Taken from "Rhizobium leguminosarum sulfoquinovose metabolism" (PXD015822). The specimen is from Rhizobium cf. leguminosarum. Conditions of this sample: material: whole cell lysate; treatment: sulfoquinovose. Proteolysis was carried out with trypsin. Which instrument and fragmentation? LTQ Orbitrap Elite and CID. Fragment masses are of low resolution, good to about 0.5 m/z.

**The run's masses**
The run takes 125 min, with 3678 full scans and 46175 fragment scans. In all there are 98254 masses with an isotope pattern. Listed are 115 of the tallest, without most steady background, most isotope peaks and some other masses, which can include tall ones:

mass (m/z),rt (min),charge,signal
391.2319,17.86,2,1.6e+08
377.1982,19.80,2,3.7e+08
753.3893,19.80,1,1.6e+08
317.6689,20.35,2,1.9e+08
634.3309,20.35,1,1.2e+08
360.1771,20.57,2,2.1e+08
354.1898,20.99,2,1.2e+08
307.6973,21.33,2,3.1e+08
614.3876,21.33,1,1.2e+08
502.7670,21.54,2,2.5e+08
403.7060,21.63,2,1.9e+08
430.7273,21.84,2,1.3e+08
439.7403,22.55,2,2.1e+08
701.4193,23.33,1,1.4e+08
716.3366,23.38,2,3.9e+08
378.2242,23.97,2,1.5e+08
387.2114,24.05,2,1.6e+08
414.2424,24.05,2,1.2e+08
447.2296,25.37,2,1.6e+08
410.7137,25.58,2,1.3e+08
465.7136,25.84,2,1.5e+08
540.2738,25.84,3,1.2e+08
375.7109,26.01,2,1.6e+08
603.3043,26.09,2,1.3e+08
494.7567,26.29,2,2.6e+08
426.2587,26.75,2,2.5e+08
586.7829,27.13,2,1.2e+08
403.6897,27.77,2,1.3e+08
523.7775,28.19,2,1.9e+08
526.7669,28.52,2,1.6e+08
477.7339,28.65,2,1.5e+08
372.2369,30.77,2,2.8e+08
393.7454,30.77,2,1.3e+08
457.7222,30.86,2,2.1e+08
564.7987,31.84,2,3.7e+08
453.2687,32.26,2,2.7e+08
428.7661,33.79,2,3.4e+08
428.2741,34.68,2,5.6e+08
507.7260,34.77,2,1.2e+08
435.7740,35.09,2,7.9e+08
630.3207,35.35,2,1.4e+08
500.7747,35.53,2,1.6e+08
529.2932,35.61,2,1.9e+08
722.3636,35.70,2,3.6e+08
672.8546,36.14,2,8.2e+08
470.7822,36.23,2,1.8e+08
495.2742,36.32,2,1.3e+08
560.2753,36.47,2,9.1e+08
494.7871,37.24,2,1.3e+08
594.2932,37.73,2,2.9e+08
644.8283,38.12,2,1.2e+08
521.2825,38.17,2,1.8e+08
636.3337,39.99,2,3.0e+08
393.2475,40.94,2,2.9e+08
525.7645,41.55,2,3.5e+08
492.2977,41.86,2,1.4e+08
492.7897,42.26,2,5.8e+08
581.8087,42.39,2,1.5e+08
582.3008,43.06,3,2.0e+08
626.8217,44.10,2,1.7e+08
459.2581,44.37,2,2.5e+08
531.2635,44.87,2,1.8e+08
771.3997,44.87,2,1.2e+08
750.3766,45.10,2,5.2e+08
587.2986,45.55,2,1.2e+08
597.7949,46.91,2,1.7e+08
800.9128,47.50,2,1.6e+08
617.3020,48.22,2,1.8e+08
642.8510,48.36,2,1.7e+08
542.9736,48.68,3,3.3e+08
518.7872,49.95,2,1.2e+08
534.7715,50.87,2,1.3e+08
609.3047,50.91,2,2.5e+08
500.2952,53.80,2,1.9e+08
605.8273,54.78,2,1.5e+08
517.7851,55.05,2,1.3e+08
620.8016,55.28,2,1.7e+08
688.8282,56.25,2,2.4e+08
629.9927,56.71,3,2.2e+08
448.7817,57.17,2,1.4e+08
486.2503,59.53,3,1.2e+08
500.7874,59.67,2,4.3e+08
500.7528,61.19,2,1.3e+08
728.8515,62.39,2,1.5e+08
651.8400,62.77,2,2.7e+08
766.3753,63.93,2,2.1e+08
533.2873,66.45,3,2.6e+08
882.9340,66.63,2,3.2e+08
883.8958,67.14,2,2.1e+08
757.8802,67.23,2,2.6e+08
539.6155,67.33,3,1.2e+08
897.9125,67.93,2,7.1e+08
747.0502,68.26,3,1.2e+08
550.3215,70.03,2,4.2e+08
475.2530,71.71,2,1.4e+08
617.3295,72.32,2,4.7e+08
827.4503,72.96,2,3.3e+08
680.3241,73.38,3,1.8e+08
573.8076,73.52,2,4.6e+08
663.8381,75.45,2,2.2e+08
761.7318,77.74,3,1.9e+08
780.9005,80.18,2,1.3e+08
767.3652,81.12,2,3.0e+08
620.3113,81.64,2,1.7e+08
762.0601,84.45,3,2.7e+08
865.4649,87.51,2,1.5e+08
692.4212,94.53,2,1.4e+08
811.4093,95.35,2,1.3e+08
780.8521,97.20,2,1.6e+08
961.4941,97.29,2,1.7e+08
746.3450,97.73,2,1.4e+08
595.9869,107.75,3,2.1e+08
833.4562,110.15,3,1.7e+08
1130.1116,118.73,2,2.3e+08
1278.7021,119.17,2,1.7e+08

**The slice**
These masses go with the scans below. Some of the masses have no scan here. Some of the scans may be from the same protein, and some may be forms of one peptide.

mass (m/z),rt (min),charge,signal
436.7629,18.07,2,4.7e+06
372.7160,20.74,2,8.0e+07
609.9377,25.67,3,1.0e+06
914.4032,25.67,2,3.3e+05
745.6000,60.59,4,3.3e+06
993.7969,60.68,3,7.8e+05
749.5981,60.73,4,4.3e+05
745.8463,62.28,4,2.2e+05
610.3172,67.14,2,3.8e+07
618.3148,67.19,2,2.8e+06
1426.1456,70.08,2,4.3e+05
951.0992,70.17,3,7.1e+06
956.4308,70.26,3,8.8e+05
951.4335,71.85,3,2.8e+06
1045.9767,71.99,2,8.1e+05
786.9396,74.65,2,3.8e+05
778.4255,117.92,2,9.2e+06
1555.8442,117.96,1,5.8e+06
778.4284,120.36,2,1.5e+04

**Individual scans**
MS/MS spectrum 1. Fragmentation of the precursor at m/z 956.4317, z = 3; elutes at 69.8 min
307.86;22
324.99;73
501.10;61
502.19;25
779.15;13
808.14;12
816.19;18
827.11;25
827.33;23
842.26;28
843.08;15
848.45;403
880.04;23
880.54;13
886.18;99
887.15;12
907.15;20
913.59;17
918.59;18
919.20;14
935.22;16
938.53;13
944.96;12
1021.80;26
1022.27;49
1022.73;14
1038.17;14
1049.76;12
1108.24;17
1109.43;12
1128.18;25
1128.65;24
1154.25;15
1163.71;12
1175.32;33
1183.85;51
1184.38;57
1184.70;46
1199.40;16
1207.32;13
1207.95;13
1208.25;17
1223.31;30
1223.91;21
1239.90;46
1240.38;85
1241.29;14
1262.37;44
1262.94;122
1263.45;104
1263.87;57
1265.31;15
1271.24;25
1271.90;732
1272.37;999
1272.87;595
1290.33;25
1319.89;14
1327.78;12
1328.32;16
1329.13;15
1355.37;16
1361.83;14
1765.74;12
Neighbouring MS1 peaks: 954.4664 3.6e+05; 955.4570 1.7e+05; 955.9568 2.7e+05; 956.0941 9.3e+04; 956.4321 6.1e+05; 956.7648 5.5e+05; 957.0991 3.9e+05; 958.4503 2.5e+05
Explained peaks:
907.15	y8
1272.37	y22 2+
848.45	y22 3+
886.18	y23 3+
324.99	b3
1184.38	b20 2+
1290.33	b22 2+
1262.94	y22-H2O 2+
Leading candidate: NPIPPTM(+15.99)WSYNDAVQDDKYDPDAAK (confidence 90%)
Protein: ABC transporter substrate-binding protein (HLI17_30835, A0A7Y2RB59, Rhizobium laguerreae)

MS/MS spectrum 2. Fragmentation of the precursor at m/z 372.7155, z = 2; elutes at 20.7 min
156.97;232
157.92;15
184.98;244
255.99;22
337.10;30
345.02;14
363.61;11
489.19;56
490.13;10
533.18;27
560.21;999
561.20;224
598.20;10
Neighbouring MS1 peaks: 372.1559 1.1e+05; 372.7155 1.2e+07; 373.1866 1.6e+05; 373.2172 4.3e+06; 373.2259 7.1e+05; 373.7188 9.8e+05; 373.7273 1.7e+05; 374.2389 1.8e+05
Explained peaks:
489.19	y5
560.21	y6
337.10	y7 2+
184.98	b2
255.99	b3
598.20	b7
156.97	a2
490.13	y5 iso1
561.20	y6 iso1
Leading candidate: ALADAGVK (confidence 70%); alternatively AIADQVK (confidence 25%)
Protein: ABC transporter substrate-binding protein (HLI17_30835, A0A7Y2RB59, Rhizobium laguerreae), if the peptide is right

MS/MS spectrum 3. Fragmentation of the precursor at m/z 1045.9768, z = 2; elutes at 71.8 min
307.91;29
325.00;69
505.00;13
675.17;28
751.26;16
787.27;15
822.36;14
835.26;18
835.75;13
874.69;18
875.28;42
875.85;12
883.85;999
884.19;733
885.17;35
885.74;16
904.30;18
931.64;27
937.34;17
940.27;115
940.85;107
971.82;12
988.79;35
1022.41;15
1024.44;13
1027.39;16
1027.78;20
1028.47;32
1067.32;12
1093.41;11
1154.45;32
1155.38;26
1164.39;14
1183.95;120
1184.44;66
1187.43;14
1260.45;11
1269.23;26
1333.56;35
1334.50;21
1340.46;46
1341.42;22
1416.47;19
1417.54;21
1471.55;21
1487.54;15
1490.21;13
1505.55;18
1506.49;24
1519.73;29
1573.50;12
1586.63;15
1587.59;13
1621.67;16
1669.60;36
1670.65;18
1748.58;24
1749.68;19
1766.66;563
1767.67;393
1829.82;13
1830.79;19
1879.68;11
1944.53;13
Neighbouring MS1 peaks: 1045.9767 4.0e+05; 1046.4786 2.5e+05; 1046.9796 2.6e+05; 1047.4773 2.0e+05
Explained peaks:
675.17	y6
904.30	y8
1154.45	y10
1340.46	y11
1471.55	y12
1669.60	y14
1766.66	y15
883.85	y15 2+
940.27	y16 2+
988.79	y17 2+
325.00	b3
1024.44	b9
1187.43	b10
1487.54	b13
1586.63	b14
1748.58	y15-H2O
1155.38	y10 iso1
1341.42	y11 iso1
1587.59	b14 iso1
1670.65	y14 iso1
1767.67	y15 iso1
Leading candidate: NPIPPTMWSYNDAVQDDK (confidence 99%)
Protein: ABC transporter substrate-binding protein (HLI17_30835, A0A7Y2RB59, Rhizobium laguerreae)

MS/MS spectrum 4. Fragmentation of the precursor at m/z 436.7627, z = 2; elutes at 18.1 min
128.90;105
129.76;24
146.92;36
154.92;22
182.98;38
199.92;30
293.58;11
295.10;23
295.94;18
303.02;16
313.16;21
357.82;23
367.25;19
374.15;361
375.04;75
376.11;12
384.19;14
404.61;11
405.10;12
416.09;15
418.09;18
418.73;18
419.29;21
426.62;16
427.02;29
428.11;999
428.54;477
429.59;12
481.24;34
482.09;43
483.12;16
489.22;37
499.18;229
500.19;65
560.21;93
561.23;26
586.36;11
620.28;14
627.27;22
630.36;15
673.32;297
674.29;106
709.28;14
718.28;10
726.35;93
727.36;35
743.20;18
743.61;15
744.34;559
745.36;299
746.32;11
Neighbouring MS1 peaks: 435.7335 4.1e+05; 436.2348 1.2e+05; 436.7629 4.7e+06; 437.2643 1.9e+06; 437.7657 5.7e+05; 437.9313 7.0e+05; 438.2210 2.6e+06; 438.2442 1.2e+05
Explained peaks:
146.92	y1
374.15	y4
489.22	y5
560.21	y6
673.32	y7
744.34	y8
199.92	b2
313.16	b3
499.18	b5
627.27	b7
726.35	b8
128.90	y1-H2O
182.98	b2-NH3
295.10	b3-H2O
481.24	b5-H2O
482.09	b5-NH3
428.11	parent-H2O 2+
428.54	parent-NH3 2+
375.04	y4 iso1
483.12	b5-NH3 iso1
500.19	b5 iso1
561.23	y6 iso1
674.29	y7 iso1
745.36	y8 iso1
Leading candidate: KALADAGVK (confidence 99%)
Protein: ABC transporter substrate-binding protein (HLI17_30835, A0A7Y2RB59, Rhizobium laguerreae)

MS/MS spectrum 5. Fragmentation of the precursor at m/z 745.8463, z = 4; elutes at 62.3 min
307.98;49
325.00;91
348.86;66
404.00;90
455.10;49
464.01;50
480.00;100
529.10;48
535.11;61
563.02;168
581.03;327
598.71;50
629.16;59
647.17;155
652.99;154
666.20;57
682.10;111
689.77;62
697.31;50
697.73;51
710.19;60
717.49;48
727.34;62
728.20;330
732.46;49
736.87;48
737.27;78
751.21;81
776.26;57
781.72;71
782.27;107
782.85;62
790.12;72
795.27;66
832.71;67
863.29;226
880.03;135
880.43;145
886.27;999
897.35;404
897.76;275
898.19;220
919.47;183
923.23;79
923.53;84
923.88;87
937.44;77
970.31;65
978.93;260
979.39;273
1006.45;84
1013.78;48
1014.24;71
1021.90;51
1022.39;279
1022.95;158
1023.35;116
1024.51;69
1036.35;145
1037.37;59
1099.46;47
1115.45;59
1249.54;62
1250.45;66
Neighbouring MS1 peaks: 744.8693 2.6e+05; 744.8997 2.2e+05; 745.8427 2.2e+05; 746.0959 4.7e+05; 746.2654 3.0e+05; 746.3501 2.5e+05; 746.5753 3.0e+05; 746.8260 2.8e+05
Explained peaks:
697.31	y12 2+
897.35	y16 2+
979.39	y17 2+
652.99	y17 3+
1022.39	y18 2+
682.10	y18 3+
1115.45	y19 2+
886.27	y23 3+
923.88	y24 3+
325.00	b3
751.21	b7
937.44	b8
727.34	y7-NH3
919.47	b8-H2O
1006.45	b9-H2O
Leading candidate: NPIPPTMWSYN(+0.98)DAVQDDKYDPDAAKK (confidence 50%); alternatively NPIPPTMWSYNDAVQ(+0.98)DDKYDPDAAKK (confidence 15%)
Protein: ABC transporter substrate-binding protein (HLI17_30835, A0A7Y2RB59, Rhizobium laguerreae), if the peptide is right

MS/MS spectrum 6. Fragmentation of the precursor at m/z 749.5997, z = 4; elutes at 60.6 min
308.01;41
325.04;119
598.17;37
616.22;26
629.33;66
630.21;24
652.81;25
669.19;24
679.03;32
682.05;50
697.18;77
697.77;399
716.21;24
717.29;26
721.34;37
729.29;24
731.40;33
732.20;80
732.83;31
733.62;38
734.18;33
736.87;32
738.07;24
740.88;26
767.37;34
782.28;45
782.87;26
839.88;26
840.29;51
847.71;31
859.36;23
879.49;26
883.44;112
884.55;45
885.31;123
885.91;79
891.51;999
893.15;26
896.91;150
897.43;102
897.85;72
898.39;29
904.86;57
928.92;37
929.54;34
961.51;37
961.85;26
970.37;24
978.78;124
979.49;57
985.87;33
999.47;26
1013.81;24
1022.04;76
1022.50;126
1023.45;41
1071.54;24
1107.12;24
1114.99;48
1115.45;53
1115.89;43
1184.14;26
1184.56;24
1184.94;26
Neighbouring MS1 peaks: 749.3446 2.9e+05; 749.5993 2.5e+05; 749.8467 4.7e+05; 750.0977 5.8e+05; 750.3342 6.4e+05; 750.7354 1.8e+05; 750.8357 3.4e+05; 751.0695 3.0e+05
Compared with scan 1, this peptide measures about 128.10 Da heavier. Recurring here: scan 1's b3 and b20 2+. Shifted by that mass, divided by the ion's charge: that scan's y22 3+ to 891.51 (y23 3+ here).
Explained peaks:
629.33	y6
697.77	y12 2+
839.88	y15 2+
896.91	y16 2+
978.78	y17 2+
1022.04	y18 2+
1114.99	y19 2+
891.51	y23 3+
325.04	b3
767.37	b7
1184.14	b20 2+
885.31	y23-H2O 3+
630.21	y6 iso1
Leading candidate: NPIPPTM(+15.99)WSYNDAVQDDKYDPDAAKK (confidence 90%)
Protein: ABC transporter substrate-binding protein (HLI17_30835, A0A7Y2RB59, Rhizobium laguerreae)

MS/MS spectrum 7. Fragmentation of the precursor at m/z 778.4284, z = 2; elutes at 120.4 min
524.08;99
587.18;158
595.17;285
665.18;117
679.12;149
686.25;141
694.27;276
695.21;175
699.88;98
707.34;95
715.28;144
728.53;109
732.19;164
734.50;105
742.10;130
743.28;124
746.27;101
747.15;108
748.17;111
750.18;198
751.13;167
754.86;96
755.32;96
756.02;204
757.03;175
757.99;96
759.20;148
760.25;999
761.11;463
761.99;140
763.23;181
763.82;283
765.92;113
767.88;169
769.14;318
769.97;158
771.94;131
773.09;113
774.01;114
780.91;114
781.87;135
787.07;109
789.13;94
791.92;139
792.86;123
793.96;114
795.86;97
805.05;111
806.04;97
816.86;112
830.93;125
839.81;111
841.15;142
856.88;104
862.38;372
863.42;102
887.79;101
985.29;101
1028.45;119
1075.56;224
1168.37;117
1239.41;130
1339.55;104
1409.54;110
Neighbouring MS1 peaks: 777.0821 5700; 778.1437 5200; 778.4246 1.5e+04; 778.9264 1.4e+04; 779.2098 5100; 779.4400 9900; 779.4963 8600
Explained peaks:
587.18	y7
715.28	y8
862.38	y9
524.08	b5
595.17	b6
694.27	b7
1409.54	b15
769.14	parent-H2O 2+
863.42	y9 iso1
Leading candidate: (-17.03)-QAIIDAVFQGAAAVAK (confidence 99%)
Protein: ABC transporter substrate-binding protein (HLI17_30835, A0A7Y2RB59, Rhizobium laguerreae)

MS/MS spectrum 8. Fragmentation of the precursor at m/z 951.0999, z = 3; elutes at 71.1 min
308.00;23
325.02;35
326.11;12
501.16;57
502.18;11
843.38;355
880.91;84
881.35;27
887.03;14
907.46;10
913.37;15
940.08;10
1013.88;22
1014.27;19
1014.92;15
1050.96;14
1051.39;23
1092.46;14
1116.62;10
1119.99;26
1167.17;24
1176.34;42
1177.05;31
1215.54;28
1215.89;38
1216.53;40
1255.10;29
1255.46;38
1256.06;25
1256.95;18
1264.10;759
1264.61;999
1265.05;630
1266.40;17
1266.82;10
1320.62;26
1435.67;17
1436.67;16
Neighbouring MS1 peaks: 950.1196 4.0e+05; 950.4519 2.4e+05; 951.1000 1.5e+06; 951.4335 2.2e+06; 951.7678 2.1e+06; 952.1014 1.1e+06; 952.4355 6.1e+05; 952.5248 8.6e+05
Relative to scan 1, this peptide measures about 16.00 Da lighter. Recurring here: that scan's b3. Shifted by that mass, divided by the ion's charge: scan 1's b20 2+ to 1176.34, y22 2+ to 1264.10, y22 3+ to 843.38, y23 3+ to 880.91.
Explained peaks:
1435.67	y13
1051.39	y18 2+
1264.10	y22 2+
843.38	y22 3+
1320.62	y23 2+
880.91	y23 3+
325.02	b3
1176.34	b20 2+
1255.10	y22-H2O 2+
1436.67	y13 iso1
Leading candidate: NPIPPTMWSYNDAVQDDKYDPDAAK (confidence 90%)
Protein: ABC transporter substrate-binding protein (HLI17_30835, A0A7Y2RB59, Rhizobium laguerreae)

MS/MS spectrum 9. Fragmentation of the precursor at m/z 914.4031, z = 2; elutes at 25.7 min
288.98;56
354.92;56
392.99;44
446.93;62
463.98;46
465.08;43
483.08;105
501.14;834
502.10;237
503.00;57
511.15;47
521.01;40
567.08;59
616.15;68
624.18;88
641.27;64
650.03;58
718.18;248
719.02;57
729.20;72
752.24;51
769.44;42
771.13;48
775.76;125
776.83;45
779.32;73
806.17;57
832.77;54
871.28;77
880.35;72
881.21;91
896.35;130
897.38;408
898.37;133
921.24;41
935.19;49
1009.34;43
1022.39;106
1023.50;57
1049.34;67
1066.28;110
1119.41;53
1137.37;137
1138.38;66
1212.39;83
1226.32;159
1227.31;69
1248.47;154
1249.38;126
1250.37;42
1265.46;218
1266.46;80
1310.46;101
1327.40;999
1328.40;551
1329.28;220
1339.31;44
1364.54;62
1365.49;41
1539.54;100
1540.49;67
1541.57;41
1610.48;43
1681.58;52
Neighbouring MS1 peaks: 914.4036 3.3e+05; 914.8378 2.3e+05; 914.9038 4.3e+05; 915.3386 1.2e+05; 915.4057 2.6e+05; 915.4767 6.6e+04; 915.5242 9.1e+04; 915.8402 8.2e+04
Explained peaks:
288.98	y3
501.14	y5
616.15	y6
779.32	y7
1022.39	y9
1137.37	y10
1265.46	y11
1364.54	y12
718.18	y13 2+
775.76	y14 2+
392.99	b3
463.98	b4
806.17	b7
921.24	b8
1049.34	b9
1212.39	b10
1327.40	b11
1539.54	b13
1610.48	b14
1681.58	b15
483.08	y5-H2O
1119.41	y10-H2O
1248.47	y11-NH3
624.18	y11-H2O 2+
446.93	b4-NH3
1310.46	b11-NH3
502.10	y5 iso1
1023.50	y9 iso1
1138.38	y10 iso1
1249.38	y11-NH3 iso1
1266.46	y11 iso1
1328.40	b11 iso1
1365.49	y12 iso1
1540.49	b13 iso1
Leading candidate: YNDAVQDDKYDPDAAK (confidence 99%)
Protein: ABC transporter substrate-binding protein (HLI17_30835, A0A7Y2RB59, Rhizobium laguerreae)

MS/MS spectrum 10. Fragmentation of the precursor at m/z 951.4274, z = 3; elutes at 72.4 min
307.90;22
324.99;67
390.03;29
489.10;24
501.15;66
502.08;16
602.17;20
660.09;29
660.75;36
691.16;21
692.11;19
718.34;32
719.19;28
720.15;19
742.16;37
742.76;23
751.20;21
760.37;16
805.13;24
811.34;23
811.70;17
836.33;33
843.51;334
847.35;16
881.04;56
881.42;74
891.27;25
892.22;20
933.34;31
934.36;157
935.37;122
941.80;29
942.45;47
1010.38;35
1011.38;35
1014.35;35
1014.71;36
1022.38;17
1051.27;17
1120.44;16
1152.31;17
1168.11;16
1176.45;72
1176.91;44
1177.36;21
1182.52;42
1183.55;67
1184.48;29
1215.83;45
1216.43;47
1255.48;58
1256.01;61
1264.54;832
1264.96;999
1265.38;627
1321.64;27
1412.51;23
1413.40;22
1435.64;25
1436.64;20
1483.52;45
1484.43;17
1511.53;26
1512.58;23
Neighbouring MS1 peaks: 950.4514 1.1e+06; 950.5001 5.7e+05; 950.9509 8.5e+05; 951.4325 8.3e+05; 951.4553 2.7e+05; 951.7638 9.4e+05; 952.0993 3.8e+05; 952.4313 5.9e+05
Relative to scan 8, this peptide measures about 0.98 Da heavier. The peaks in common include scan 8's b3, b20 2+, y13 and y22 3+.
Explained peaks:
390.03	y7 2+
1022.38	y9
1435.64	y13
718.34	y13 2+
1264.96	y22 2+
843.51	y22 3+
324.99	b3
751.20	b7
1176.45	b20 2+
602.17	b6-H2O
1436.64	y13 iso1
Leading candidate: NPIPPTMWSYN(+0.98)DAVQDDKYDPDAAK (confidence 70%); alternatively NPIPPTMWSYNDAVQ(+0.98)DDKYDPDAAK (confidence 5%)
Protein: ABC transporter substrate-binding protein (HLI17_30835, A0A7Y2RB59, Rhizobium laguerreae), if the peptide is right

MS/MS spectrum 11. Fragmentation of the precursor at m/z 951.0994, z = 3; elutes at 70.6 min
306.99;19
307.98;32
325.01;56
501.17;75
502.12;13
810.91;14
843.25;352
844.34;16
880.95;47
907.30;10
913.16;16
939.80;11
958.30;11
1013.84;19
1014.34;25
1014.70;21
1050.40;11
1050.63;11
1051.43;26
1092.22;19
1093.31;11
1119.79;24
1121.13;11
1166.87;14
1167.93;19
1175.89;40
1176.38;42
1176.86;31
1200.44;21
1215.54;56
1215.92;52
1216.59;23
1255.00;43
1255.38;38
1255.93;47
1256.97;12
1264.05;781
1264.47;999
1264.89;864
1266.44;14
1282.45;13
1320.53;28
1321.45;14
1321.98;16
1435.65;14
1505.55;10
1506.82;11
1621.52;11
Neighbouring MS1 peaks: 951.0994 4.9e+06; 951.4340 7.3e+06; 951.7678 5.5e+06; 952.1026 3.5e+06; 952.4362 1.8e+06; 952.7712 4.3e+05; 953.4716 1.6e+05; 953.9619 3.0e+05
Same precursor as scan 8. The peaks in common include scan 8's b3, b20 2+, y13, y18 2+, y22 2+, y22 3+, y23 2+ and y23 3+.
Explained peaks:
501.17	y5
1435.65	y13
1051.43	y18 2+
1264.47	y22 2+
843.25	y22 3+
1320.53	y23 2+
880.95	y23 3+
325.01	b3
1176.38	b20 2+
1255.00	y22-H2O 2+
502.12	y5 iso1
Leading candidate: NPIPPTMWSYNDAVQDDKYDPDAAK (confidence 90%)
Protein: ABC transporter substrate-binding protein (HLI17_30835, A0A7Y2RB59, Rhizobium laguerreae)

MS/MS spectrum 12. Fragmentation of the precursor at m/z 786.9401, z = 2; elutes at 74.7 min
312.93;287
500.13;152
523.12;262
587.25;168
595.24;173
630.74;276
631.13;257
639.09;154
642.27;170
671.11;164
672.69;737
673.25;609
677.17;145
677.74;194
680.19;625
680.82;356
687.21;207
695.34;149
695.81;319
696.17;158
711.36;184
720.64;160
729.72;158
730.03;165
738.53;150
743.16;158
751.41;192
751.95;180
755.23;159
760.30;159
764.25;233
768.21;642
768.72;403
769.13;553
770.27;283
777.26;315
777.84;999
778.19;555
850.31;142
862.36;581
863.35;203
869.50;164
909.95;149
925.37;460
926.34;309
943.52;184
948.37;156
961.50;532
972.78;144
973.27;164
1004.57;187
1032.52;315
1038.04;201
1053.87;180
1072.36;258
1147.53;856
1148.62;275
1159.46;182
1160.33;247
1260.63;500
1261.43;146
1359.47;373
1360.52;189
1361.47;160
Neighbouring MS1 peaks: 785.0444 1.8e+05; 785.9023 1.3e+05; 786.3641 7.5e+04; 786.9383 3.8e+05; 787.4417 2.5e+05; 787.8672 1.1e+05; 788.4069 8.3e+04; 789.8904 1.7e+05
Relative to scan 7, the neutral mass is about 17.02 Da heavier. Shared peaks include scan 7's y7 and y9. Moved by the same mass: scan 7's b7 to 711.36.
Explained peaks:
587.25	y7
862.36	y9
961.50	y10
1032.52	y11
1147.53	y12
1260.63	y13
630.74	y13 2+
711.36	b7
943.52	y10-H2O
595.24	b6-NH3
777.84	parent-H2O 2+
863.35	y9 iso1
1148.62	y12 iso1
1261.43	y13 iso1
Leading candidate: QAIIDAVFQGAAAVAK (confidence 90%)
Protein: ABC transporter substrate-binding protein (HLI17_30835, A0A7Y2RB59, Rhizobium laguerreae)

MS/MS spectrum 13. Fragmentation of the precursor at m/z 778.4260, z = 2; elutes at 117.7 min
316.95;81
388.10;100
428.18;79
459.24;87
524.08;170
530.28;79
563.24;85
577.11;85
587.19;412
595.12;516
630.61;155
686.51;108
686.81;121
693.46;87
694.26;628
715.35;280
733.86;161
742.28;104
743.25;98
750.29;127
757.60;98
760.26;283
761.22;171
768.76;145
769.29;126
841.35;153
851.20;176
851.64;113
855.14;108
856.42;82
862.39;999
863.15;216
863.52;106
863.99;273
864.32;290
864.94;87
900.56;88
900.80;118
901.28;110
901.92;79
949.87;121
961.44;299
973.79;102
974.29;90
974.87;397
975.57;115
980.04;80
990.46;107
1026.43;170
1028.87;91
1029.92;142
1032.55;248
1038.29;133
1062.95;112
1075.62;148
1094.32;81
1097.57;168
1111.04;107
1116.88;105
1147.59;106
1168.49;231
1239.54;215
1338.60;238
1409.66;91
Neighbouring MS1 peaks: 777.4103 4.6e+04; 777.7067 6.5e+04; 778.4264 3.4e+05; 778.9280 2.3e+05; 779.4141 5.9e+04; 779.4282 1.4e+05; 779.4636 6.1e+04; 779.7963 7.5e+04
The same precursor as scan 7, but 3 min earlier. The peaks in common include that scan's b5, b6, b7, b15, y7, y8 and y9.
Explained peaks:
388.10	y4
459.24	y5
530.28	y6
587.19	y7
715.35	y8
862.39	y9
961.44	y10
1032.55	y11
1147.59	y12
524.08	b5
595.12	b6
694.26	b7
841.35	b8
1026.43	b10
1097.57	b11
1168.49	b12
1239.54	b13
1338.60	b14
1409.66	b15
577.11	b6-H2O
769.29	parent-H2O 2+
Leading candidate: (-17.03)-QAIIDAVFQGAAAVAK (confidence 99%)
Protein: ABC transporter substrate-binding protein (HLI17_30835, A0A7Y2RB59, Rhizobium laguerreae)

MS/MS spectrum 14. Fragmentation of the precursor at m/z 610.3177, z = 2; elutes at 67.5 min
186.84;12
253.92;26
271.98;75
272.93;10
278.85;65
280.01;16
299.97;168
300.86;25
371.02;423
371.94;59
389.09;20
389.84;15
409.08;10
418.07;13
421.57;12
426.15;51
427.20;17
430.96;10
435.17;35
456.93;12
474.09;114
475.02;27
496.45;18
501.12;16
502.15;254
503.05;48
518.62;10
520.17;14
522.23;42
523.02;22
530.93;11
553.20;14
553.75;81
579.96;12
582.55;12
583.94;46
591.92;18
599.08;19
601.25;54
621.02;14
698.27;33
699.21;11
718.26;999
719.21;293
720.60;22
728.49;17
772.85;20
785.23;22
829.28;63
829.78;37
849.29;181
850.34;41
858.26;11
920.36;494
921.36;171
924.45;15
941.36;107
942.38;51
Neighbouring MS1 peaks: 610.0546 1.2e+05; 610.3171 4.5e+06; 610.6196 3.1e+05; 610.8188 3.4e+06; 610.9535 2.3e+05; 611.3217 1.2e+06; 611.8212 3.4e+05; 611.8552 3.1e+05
Explained peaks:
435.17	y3
522.23	y4
718.26	y6
849.29	y7
920.36	y8
553.75	y9 2+
299.97	b2
371.02	b3
502.15	b4
698.27	b6
785.23	b7
941.36	b8
271.98	a2
474.09	a4
601.25	parent-H2O 2+
371.94	b3 iso1
503.05	b4 iso1
699.21	b6 iso1
719.21	y6 iso1
850.34	y7 iso1
921.36	y8 iso1
942.38	b8 iso1
Leading candidate: IWAMPVSRPY (confidence 99%)
Protein: ABC transporter substrate-binding protein (HLI17_30835, A0A7Y2RB59, Rhizobium laguerreae)

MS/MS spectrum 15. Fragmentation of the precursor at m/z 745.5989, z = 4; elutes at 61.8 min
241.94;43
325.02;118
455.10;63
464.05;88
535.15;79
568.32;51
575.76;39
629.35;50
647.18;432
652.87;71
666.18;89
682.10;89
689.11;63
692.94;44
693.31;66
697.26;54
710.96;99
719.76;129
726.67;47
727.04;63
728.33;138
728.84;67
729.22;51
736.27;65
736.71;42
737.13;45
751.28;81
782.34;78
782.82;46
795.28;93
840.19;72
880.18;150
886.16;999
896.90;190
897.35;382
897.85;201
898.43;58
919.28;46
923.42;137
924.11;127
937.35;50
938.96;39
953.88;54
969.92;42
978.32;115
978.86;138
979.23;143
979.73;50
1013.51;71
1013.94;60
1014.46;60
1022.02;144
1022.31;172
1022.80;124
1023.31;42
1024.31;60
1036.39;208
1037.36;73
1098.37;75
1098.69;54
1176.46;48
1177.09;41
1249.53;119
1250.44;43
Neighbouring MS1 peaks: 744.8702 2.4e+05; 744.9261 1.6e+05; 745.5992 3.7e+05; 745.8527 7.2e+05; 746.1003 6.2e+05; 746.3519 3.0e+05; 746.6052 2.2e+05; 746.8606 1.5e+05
Compared with scan 6, the neutral mass is about 16.00 Da lighter. Recurring here: scan 6's b3, y6, y15 2+, y16 2+, y17 2+ and y18 2+. Shifted by that mass, divided by the ion's charge: scan 6's b7 to 751.28, y23 3+ to 886.16.
Explained peaks:
629.35	y6
575.76	y10 2+
782.34	y14 2+
840.19	y15 2+
897.35	y16 2+
978.86	y17 2+
1022.31	y18 2+
886.16	y23 3+
923.42	y24 3+
325.02	b3
751.28	b7
937.35	b8
Leading candidate: NPIPPTMWSYNDAVQDDKYDPDAAKK (confidence 90%)
Protein: ABC transporter substrate-binding protein (HLI17_30835, A0A7Y2RB59, Rhizobium laguerreae)

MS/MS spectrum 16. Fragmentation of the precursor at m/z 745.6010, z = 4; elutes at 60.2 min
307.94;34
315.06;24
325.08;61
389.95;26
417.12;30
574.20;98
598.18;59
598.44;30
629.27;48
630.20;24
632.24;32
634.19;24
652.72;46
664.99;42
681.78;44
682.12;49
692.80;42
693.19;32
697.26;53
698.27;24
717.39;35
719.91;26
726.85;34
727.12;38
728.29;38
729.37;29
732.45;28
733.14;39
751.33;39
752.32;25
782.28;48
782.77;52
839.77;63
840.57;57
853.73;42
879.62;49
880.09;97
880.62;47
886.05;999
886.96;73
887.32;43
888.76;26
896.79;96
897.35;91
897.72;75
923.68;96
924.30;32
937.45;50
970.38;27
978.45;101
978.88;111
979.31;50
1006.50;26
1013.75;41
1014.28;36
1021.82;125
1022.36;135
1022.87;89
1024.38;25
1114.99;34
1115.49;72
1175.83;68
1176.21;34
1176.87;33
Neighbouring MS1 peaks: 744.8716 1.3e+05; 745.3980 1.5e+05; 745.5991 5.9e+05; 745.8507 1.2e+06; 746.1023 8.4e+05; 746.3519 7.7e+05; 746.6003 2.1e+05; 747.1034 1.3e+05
The same precursor as scan 15, but 2 min earlier. Recurring here: that scan's b3, b7, b8, y6, y17 2+, y18 2+, y23 3+ and y24 3+.
Explained peaks:
629.27	y6
896.79	y16 2+
978.88	y17 2+
1022.36	y18 2+
1114.99	y19 2+
886.05	y23 3+
923.68	y24 3+
325.08	b3
751.33	b7
937.45	b8
1024.38	b9
1176.21	b20 2+
1006.50	b9-H2O
880.09	y23-H2O 3+ or y23-NH3 3+
630.20	y6 iso1
Leading candidate: NPIPPTMWSYNDAVQDDKYDPDAAKK (confidence 90%)
Protein: ABC transporter substrate-binding protein (HLI17_30835, A0A7Y2RB59, Rhizobium laguerreae)

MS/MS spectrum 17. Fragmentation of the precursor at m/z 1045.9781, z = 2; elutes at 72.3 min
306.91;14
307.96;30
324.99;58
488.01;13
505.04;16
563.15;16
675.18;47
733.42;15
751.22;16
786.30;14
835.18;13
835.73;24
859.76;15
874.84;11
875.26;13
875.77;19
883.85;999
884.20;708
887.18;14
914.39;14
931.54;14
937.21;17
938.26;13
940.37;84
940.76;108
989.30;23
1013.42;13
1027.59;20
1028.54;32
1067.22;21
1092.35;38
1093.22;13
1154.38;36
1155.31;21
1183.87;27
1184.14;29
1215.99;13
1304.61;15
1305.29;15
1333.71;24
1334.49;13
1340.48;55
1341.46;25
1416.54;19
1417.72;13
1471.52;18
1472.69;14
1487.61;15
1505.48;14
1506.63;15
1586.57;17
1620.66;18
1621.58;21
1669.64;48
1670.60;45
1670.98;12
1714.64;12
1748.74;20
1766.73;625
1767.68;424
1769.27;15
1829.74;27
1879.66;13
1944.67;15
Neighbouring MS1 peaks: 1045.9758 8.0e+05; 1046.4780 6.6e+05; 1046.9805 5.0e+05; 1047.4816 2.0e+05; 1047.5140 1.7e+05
Same precursor as scan 3 and at about the same time. Shared peaks include that scan's b13, y6, y10, y11, y14, y15, y15 2+ and y16 2+.
Explained peaks:
675.18	y6
1067.22	y9
1154.38	y10
1340.48	y11
1669.64	y14
835.73	y14 2+
1766.73	y15
883.85	y15 2+
940.76	y16 2+
324.99	b3
1416.54	b12
1487.61	b13
1829.74	b16
1748.74	y15-H2O
307.96	b3-NH3
1155.31	y10 iso1
1341.46	y11 iso1
1417.72	b12 iso1
1670.60	y14 iso1
1767.68	y15 iso1
Leading candidate: NPIPPTMWSYNDAVQDDK (confidence 99%)
Protein: ABC transporter substrate-binding protein (HLI17_30835, A0A7Y2RB59, Rhizobium laguerreae)

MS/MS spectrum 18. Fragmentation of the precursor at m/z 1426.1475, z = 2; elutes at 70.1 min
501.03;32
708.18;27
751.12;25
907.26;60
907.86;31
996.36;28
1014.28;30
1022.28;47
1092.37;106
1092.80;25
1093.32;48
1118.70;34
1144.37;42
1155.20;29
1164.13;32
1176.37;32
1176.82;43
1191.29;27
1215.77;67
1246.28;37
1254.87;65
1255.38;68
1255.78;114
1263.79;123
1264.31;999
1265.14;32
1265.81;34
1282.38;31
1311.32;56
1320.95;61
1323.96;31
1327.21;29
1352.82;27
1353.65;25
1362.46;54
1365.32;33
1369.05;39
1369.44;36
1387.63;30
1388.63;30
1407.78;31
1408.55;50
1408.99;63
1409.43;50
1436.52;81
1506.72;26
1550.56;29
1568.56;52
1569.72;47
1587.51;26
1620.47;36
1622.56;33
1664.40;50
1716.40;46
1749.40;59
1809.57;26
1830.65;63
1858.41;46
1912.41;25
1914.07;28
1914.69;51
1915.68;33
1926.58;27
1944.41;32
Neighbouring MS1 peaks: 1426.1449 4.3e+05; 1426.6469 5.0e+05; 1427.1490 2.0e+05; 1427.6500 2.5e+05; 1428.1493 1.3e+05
Against scan 3, this peptide measures about 760.34 Da heavier. Moved by the same mass, divided by the ion's charge: that scan's y10 to 1914.69 (y17 here), y15 2+ to 1264.31 (y22 2+ here), y17 2+ to 1369.05 (y24 2+ here).
Explained peaks:
907.26	y8
1022.28	y9
1550.56	y14
1914.69	y17
1264.31	y22 2+
1369.05	y24 2+
751.12	b7
1809.57	y16-H2O
1255.78	y22-NH3 2+
1568.56	b14-H2O
1926.58	b17-H2O
996.36	a9
1569.72	b14-H2O iso1
1915.68	y17 iso1
Leading candidate: NPIPPTMWSYNDAVQDDKYDPDAAK (confidence 99%)
Protein: ABC transporter substrate-binding protein (HLI17_30835, A0A7Y2RB59, Rhizobium laguerreae)

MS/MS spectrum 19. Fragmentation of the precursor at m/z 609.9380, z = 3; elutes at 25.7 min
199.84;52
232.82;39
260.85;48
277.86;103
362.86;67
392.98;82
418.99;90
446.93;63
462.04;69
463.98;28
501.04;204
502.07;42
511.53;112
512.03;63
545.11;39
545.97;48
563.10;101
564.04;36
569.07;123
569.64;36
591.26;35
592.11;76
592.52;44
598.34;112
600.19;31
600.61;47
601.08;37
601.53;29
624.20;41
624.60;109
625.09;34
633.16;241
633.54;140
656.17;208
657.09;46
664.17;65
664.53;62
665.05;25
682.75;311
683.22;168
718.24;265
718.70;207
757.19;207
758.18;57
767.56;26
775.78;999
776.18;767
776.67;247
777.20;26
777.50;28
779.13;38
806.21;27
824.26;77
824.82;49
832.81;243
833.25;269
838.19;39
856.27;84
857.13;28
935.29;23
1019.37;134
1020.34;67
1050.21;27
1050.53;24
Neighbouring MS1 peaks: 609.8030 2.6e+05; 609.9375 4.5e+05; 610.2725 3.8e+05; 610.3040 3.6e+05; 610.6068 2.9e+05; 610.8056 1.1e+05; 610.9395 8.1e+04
The same neutral mass as scan 9, at another charge and at about the same time. Recurring here: scan 9's b3, b4, b7, y5, y7, y13 2+ and y14 2+.
Explained peaks:
501.04	y5
779.13	y7
569.07	y10 2+
633.16	y11 2+
682.75	y12 2+
718.24	y13 2+
775.78	y14 2+
833.25	y15 2+
277.86	b2
392.98	b3
463.98	b4
563.10	b5
806.21	b7
664.17	b11 2+
545.11	b5-H2O
511.53	y9 2+ or y14-H2O 3+
624.60	y11-NH3 2+ or y11-H2O 2+
502.07	y5 iso1
564.04	b5 iso1
Leading candidate: YNDAVQDDKYDPDAAK (confidence 99%)
Protein: ABC transporter substrate-binding protein (HLI17_30835, A0A7Y2RB59, Rhizobium laguerreae)

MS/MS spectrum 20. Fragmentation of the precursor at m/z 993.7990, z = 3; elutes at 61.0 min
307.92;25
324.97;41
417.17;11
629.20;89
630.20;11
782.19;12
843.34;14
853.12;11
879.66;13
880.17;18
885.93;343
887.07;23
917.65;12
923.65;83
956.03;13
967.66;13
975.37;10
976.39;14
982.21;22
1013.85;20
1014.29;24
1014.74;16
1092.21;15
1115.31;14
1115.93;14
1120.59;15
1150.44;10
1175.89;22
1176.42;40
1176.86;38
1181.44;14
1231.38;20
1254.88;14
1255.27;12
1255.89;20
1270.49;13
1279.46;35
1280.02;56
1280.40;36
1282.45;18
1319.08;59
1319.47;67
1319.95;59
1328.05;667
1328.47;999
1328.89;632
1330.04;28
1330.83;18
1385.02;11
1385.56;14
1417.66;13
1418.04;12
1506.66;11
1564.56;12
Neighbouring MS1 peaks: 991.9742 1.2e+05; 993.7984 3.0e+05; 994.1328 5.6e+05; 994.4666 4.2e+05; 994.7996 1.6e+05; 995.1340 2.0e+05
The same neutral mass as scan 16, at another charge. Shared peaks include that scan's b3, b20 2+, y6, y23 3+ and y24 3+.
Explained peaks:
629.20	y6
1280.02	y22 2+
1328.47	y23 2+
885.93	y23 3+
923.65	y24 3+
324.97	b3
1176.42	b20 2+
1319.08	y23-H2O 2+
630.20	y6 iso1
Leading candidate: NPIPPTMWSYNDAVQDDKYDPDAAKK (confidence 90%)
Protein: ABC transporter substrate-binding protein (HLI17_30835, A0A7Y2RB59, Rhizobium laguerreae)

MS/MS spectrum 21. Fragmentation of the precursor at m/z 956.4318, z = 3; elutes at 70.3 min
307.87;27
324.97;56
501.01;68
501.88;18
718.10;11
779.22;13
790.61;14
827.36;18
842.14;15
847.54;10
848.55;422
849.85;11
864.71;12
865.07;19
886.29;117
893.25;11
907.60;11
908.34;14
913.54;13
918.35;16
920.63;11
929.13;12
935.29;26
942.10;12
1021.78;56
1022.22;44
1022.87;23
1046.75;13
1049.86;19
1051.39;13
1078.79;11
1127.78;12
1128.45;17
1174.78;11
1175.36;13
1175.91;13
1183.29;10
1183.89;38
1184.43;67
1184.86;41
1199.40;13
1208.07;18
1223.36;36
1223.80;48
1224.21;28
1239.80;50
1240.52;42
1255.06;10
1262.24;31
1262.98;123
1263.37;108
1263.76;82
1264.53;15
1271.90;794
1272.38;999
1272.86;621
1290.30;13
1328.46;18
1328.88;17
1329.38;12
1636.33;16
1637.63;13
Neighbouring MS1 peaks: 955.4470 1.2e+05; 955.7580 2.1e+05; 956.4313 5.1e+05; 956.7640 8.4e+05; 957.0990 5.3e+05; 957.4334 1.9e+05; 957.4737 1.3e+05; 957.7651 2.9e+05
The same precursor as scan 1. Shared peaks include that scan's b3, b20 2+, y22 2+, y22 3+ and y23 3+.
Explained peaks:
1272.38	y22 2+
848.55	y22 3+
886.29	y23 3+
324.97	b3
1184.43	b20 2+
1262.98	y22-H2O 2+
307.87	b3-NH3
935.29	b8-H2O
Leading candidate: NPIPPTM(+15.99)WSYNDAVQDDKYDPDAAK (confidence 90%)
Protein: ABC transporter substrate-binding protein (HLI17_30835, A0A7Y2RB59, Rhizobium laguerreae)

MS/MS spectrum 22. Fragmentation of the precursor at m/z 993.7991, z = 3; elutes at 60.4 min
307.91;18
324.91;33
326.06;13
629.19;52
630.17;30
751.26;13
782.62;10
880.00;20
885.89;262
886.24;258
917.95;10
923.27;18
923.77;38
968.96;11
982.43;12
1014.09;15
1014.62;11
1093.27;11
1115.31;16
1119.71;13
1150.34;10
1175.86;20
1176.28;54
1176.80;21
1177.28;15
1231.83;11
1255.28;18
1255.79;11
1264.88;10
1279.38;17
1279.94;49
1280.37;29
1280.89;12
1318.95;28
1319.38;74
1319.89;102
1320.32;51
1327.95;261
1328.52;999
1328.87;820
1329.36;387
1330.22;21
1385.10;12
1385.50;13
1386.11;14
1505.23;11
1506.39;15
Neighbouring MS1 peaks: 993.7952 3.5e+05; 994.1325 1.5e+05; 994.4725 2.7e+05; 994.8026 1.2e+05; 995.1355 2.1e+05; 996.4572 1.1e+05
The same precursor as scan 20. Shared peaks include scan 20's b20 2+, y6, y22 2+, y23 2+, y23 3+ and y24 3+.
Explained peaks:
629.19	y6
1279.94	y22 2+
1328.52	y23 2+
885.89	y23 3+
923.77	y24 3+
1176.28	b20 2+
1319.38	y23-H2O 2+
1319.89	y23-NH3 2+
Leading candidate: NPIPPTMWSYNDAVQDDKYDPDAAKK (confidence 90%)
Protein: ABC transporter substrate-binding protein (HLI17_30835, A0A7Y2RB59, Rhizobium laguerreae)

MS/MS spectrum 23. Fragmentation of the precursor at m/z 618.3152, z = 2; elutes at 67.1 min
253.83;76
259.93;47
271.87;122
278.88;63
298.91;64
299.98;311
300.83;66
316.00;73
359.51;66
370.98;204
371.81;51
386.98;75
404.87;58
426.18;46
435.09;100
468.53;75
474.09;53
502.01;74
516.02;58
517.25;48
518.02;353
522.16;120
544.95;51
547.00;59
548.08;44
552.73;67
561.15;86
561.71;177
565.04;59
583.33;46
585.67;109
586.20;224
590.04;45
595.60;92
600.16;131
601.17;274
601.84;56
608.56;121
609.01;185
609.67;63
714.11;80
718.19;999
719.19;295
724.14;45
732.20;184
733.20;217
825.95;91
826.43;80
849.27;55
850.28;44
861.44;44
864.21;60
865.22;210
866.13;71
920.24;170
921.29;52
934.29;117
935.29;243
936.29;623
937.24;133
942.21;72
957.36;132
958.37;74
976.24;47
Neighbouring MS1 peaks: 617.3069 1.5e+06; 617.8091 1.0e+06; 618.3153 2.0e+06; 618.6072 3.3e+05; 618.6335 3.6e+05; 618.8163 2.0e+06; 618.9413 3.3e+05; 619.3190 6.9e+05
Against scan 14, this peptide measures about 16.00 Da heavier. Shared peaks include scan 14's b2, b3, y3, y4 and y6. Moved by the same mass: that scan's b4 to 518.02, b6 to 714.11, b8 to 957.36, y7 to 865.22, y8 to 936.29.
Explained peaks:
278.88	y2
435.09	y3
522.16	y4
718.19	y6
359.51	y6 2+
865.22	y7
936.29	y8
468.53	y8 2+
561.71	y9 2+
299.98	b2
370.98	b3
518.02	b4
714.11	b6
957.36	b8
271.87	a2
609.01	parent-H2O 2+
371.81	b3 iso1
719.19	y6 iso1
866.13	y7 iso1
937.24	y8 iso1
958.37	b8 iso1
Leading candidate: IWAM(+15.99)PVSRPY (confidence 99%)
Protein: ABC transporter substrate-binding protein (HLI17_30835, A0A7Y2RB59, Rhizobium laguerreae)

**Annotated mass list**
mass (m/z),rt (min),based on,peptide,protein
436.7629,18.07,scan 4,KALADAGVK,ABC transporter substrate-binding protein (A0A7Y2RB59)
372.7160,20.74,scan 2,ALADAGVK (uncertain),"ABC transporter substrate-binding protein (A0A7Y2RB59), if the peptide is right"
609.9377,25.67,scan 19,YNDAVQDDKYDPDAAK,ABC transporter substrate-binding protein (A0A7Y2RB59)
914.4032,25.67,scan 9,YNDAVQDDKYDPDAAK,ABC transporter substrate-binding protein (A0A7Y2RB59)
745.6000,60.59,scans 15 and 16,NPIPPTMWSYNDAVQDDKYDPDAAKK,ABC transporter substrate-binding protein (A0A7Y2RB59)
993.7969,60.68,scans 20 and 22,NPIPPTMWSYNDAVQDDKYDPDAAKK,ABC transporter substrate-binding protein (A0A7Y2RB59)
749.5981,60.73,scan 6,NPIPPTM(+15.99)WSYNDAVQDDKYDPDAAKK,ABC transporter substrate-binding protein (A0A7Y2RB59)
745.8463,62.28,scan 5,NPIPPTMWSYN(+0.98)DAVQDDKYDPDAAKK (only a guess),"ABC transporter substrate-binding protein (A0A7Y2RB59), if the peptide is right"
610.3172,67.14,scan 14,IWAMPVSRPY,ABC transporter substrate-binding protein (A0A7Y2RB59)
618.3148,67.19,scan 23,IWAM(+15.99)PVSRPY,ABC transporter substrate-binding protein (A0A7Y2RB59)
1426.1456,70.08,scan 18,NPIPPTMWSYNDAVQDDKYDPDAAK,ABC transporter substrate-binding protein (A0A7Y2RB59)
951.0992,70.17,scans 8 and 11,NPIPPTMWSYNDAVQDDKYDPDAAK,ABC transporter substrate-binding protein (A0A7Y2RB59)
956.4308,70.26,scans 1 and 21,NPIPPTM(+15.99)WSYNDAVQDDKYDPDAAK,ABC transporter substrate-binding protein (A0A7Y2RB59)
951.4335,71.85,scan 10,NPIPPTMWSYN(+0.98)DAVQDDKYDPDAAK (uncertain),"ABC transporter substrate-binding protein (A0A7Y2RB59), if the peptide is right"
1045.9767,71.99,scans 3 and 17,NPIPPTMWSYNDAVQDDK,ABC transporter substrate-binding protein (A0A7Y2RB59)
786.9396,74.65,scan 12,QAIIDAVFQGAAAVAK,ABC transporter substrate-binding protein (A0A7Y2RB59)
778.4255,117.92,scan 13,(-17.03)-QAIIDAVFQGAAAVAK,ABC transporter substrate-binding protein (A0A7Y2RB59)
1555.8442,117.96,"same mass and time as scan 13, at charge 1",(-17.03)-QAIIDAVFQGAAAVAK,ABC transporter substrate-binding protein (A0A7Y2RB59)
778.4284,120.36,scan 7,(-17.03)-QAIIDAVFQGAAAVAK,ABC transporter substrate-binding protein (A0A7Y2RB59)

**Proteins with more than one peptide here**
- Scans 1, 3, 4, 6, 7, 8, 9, 11, 12, 13, 14, 15, 16, 17, 18, 19, 20, 21, 22 and 23: 7 peptides of ABC transporter substrate-binding protein (HLI17_30835, A0A7Y2RB59, Rhizobium laguerreae). These scans cover residues 316-365 and 371-380 of its 531 residues. Scans 2, 5 and 10 may belong here too.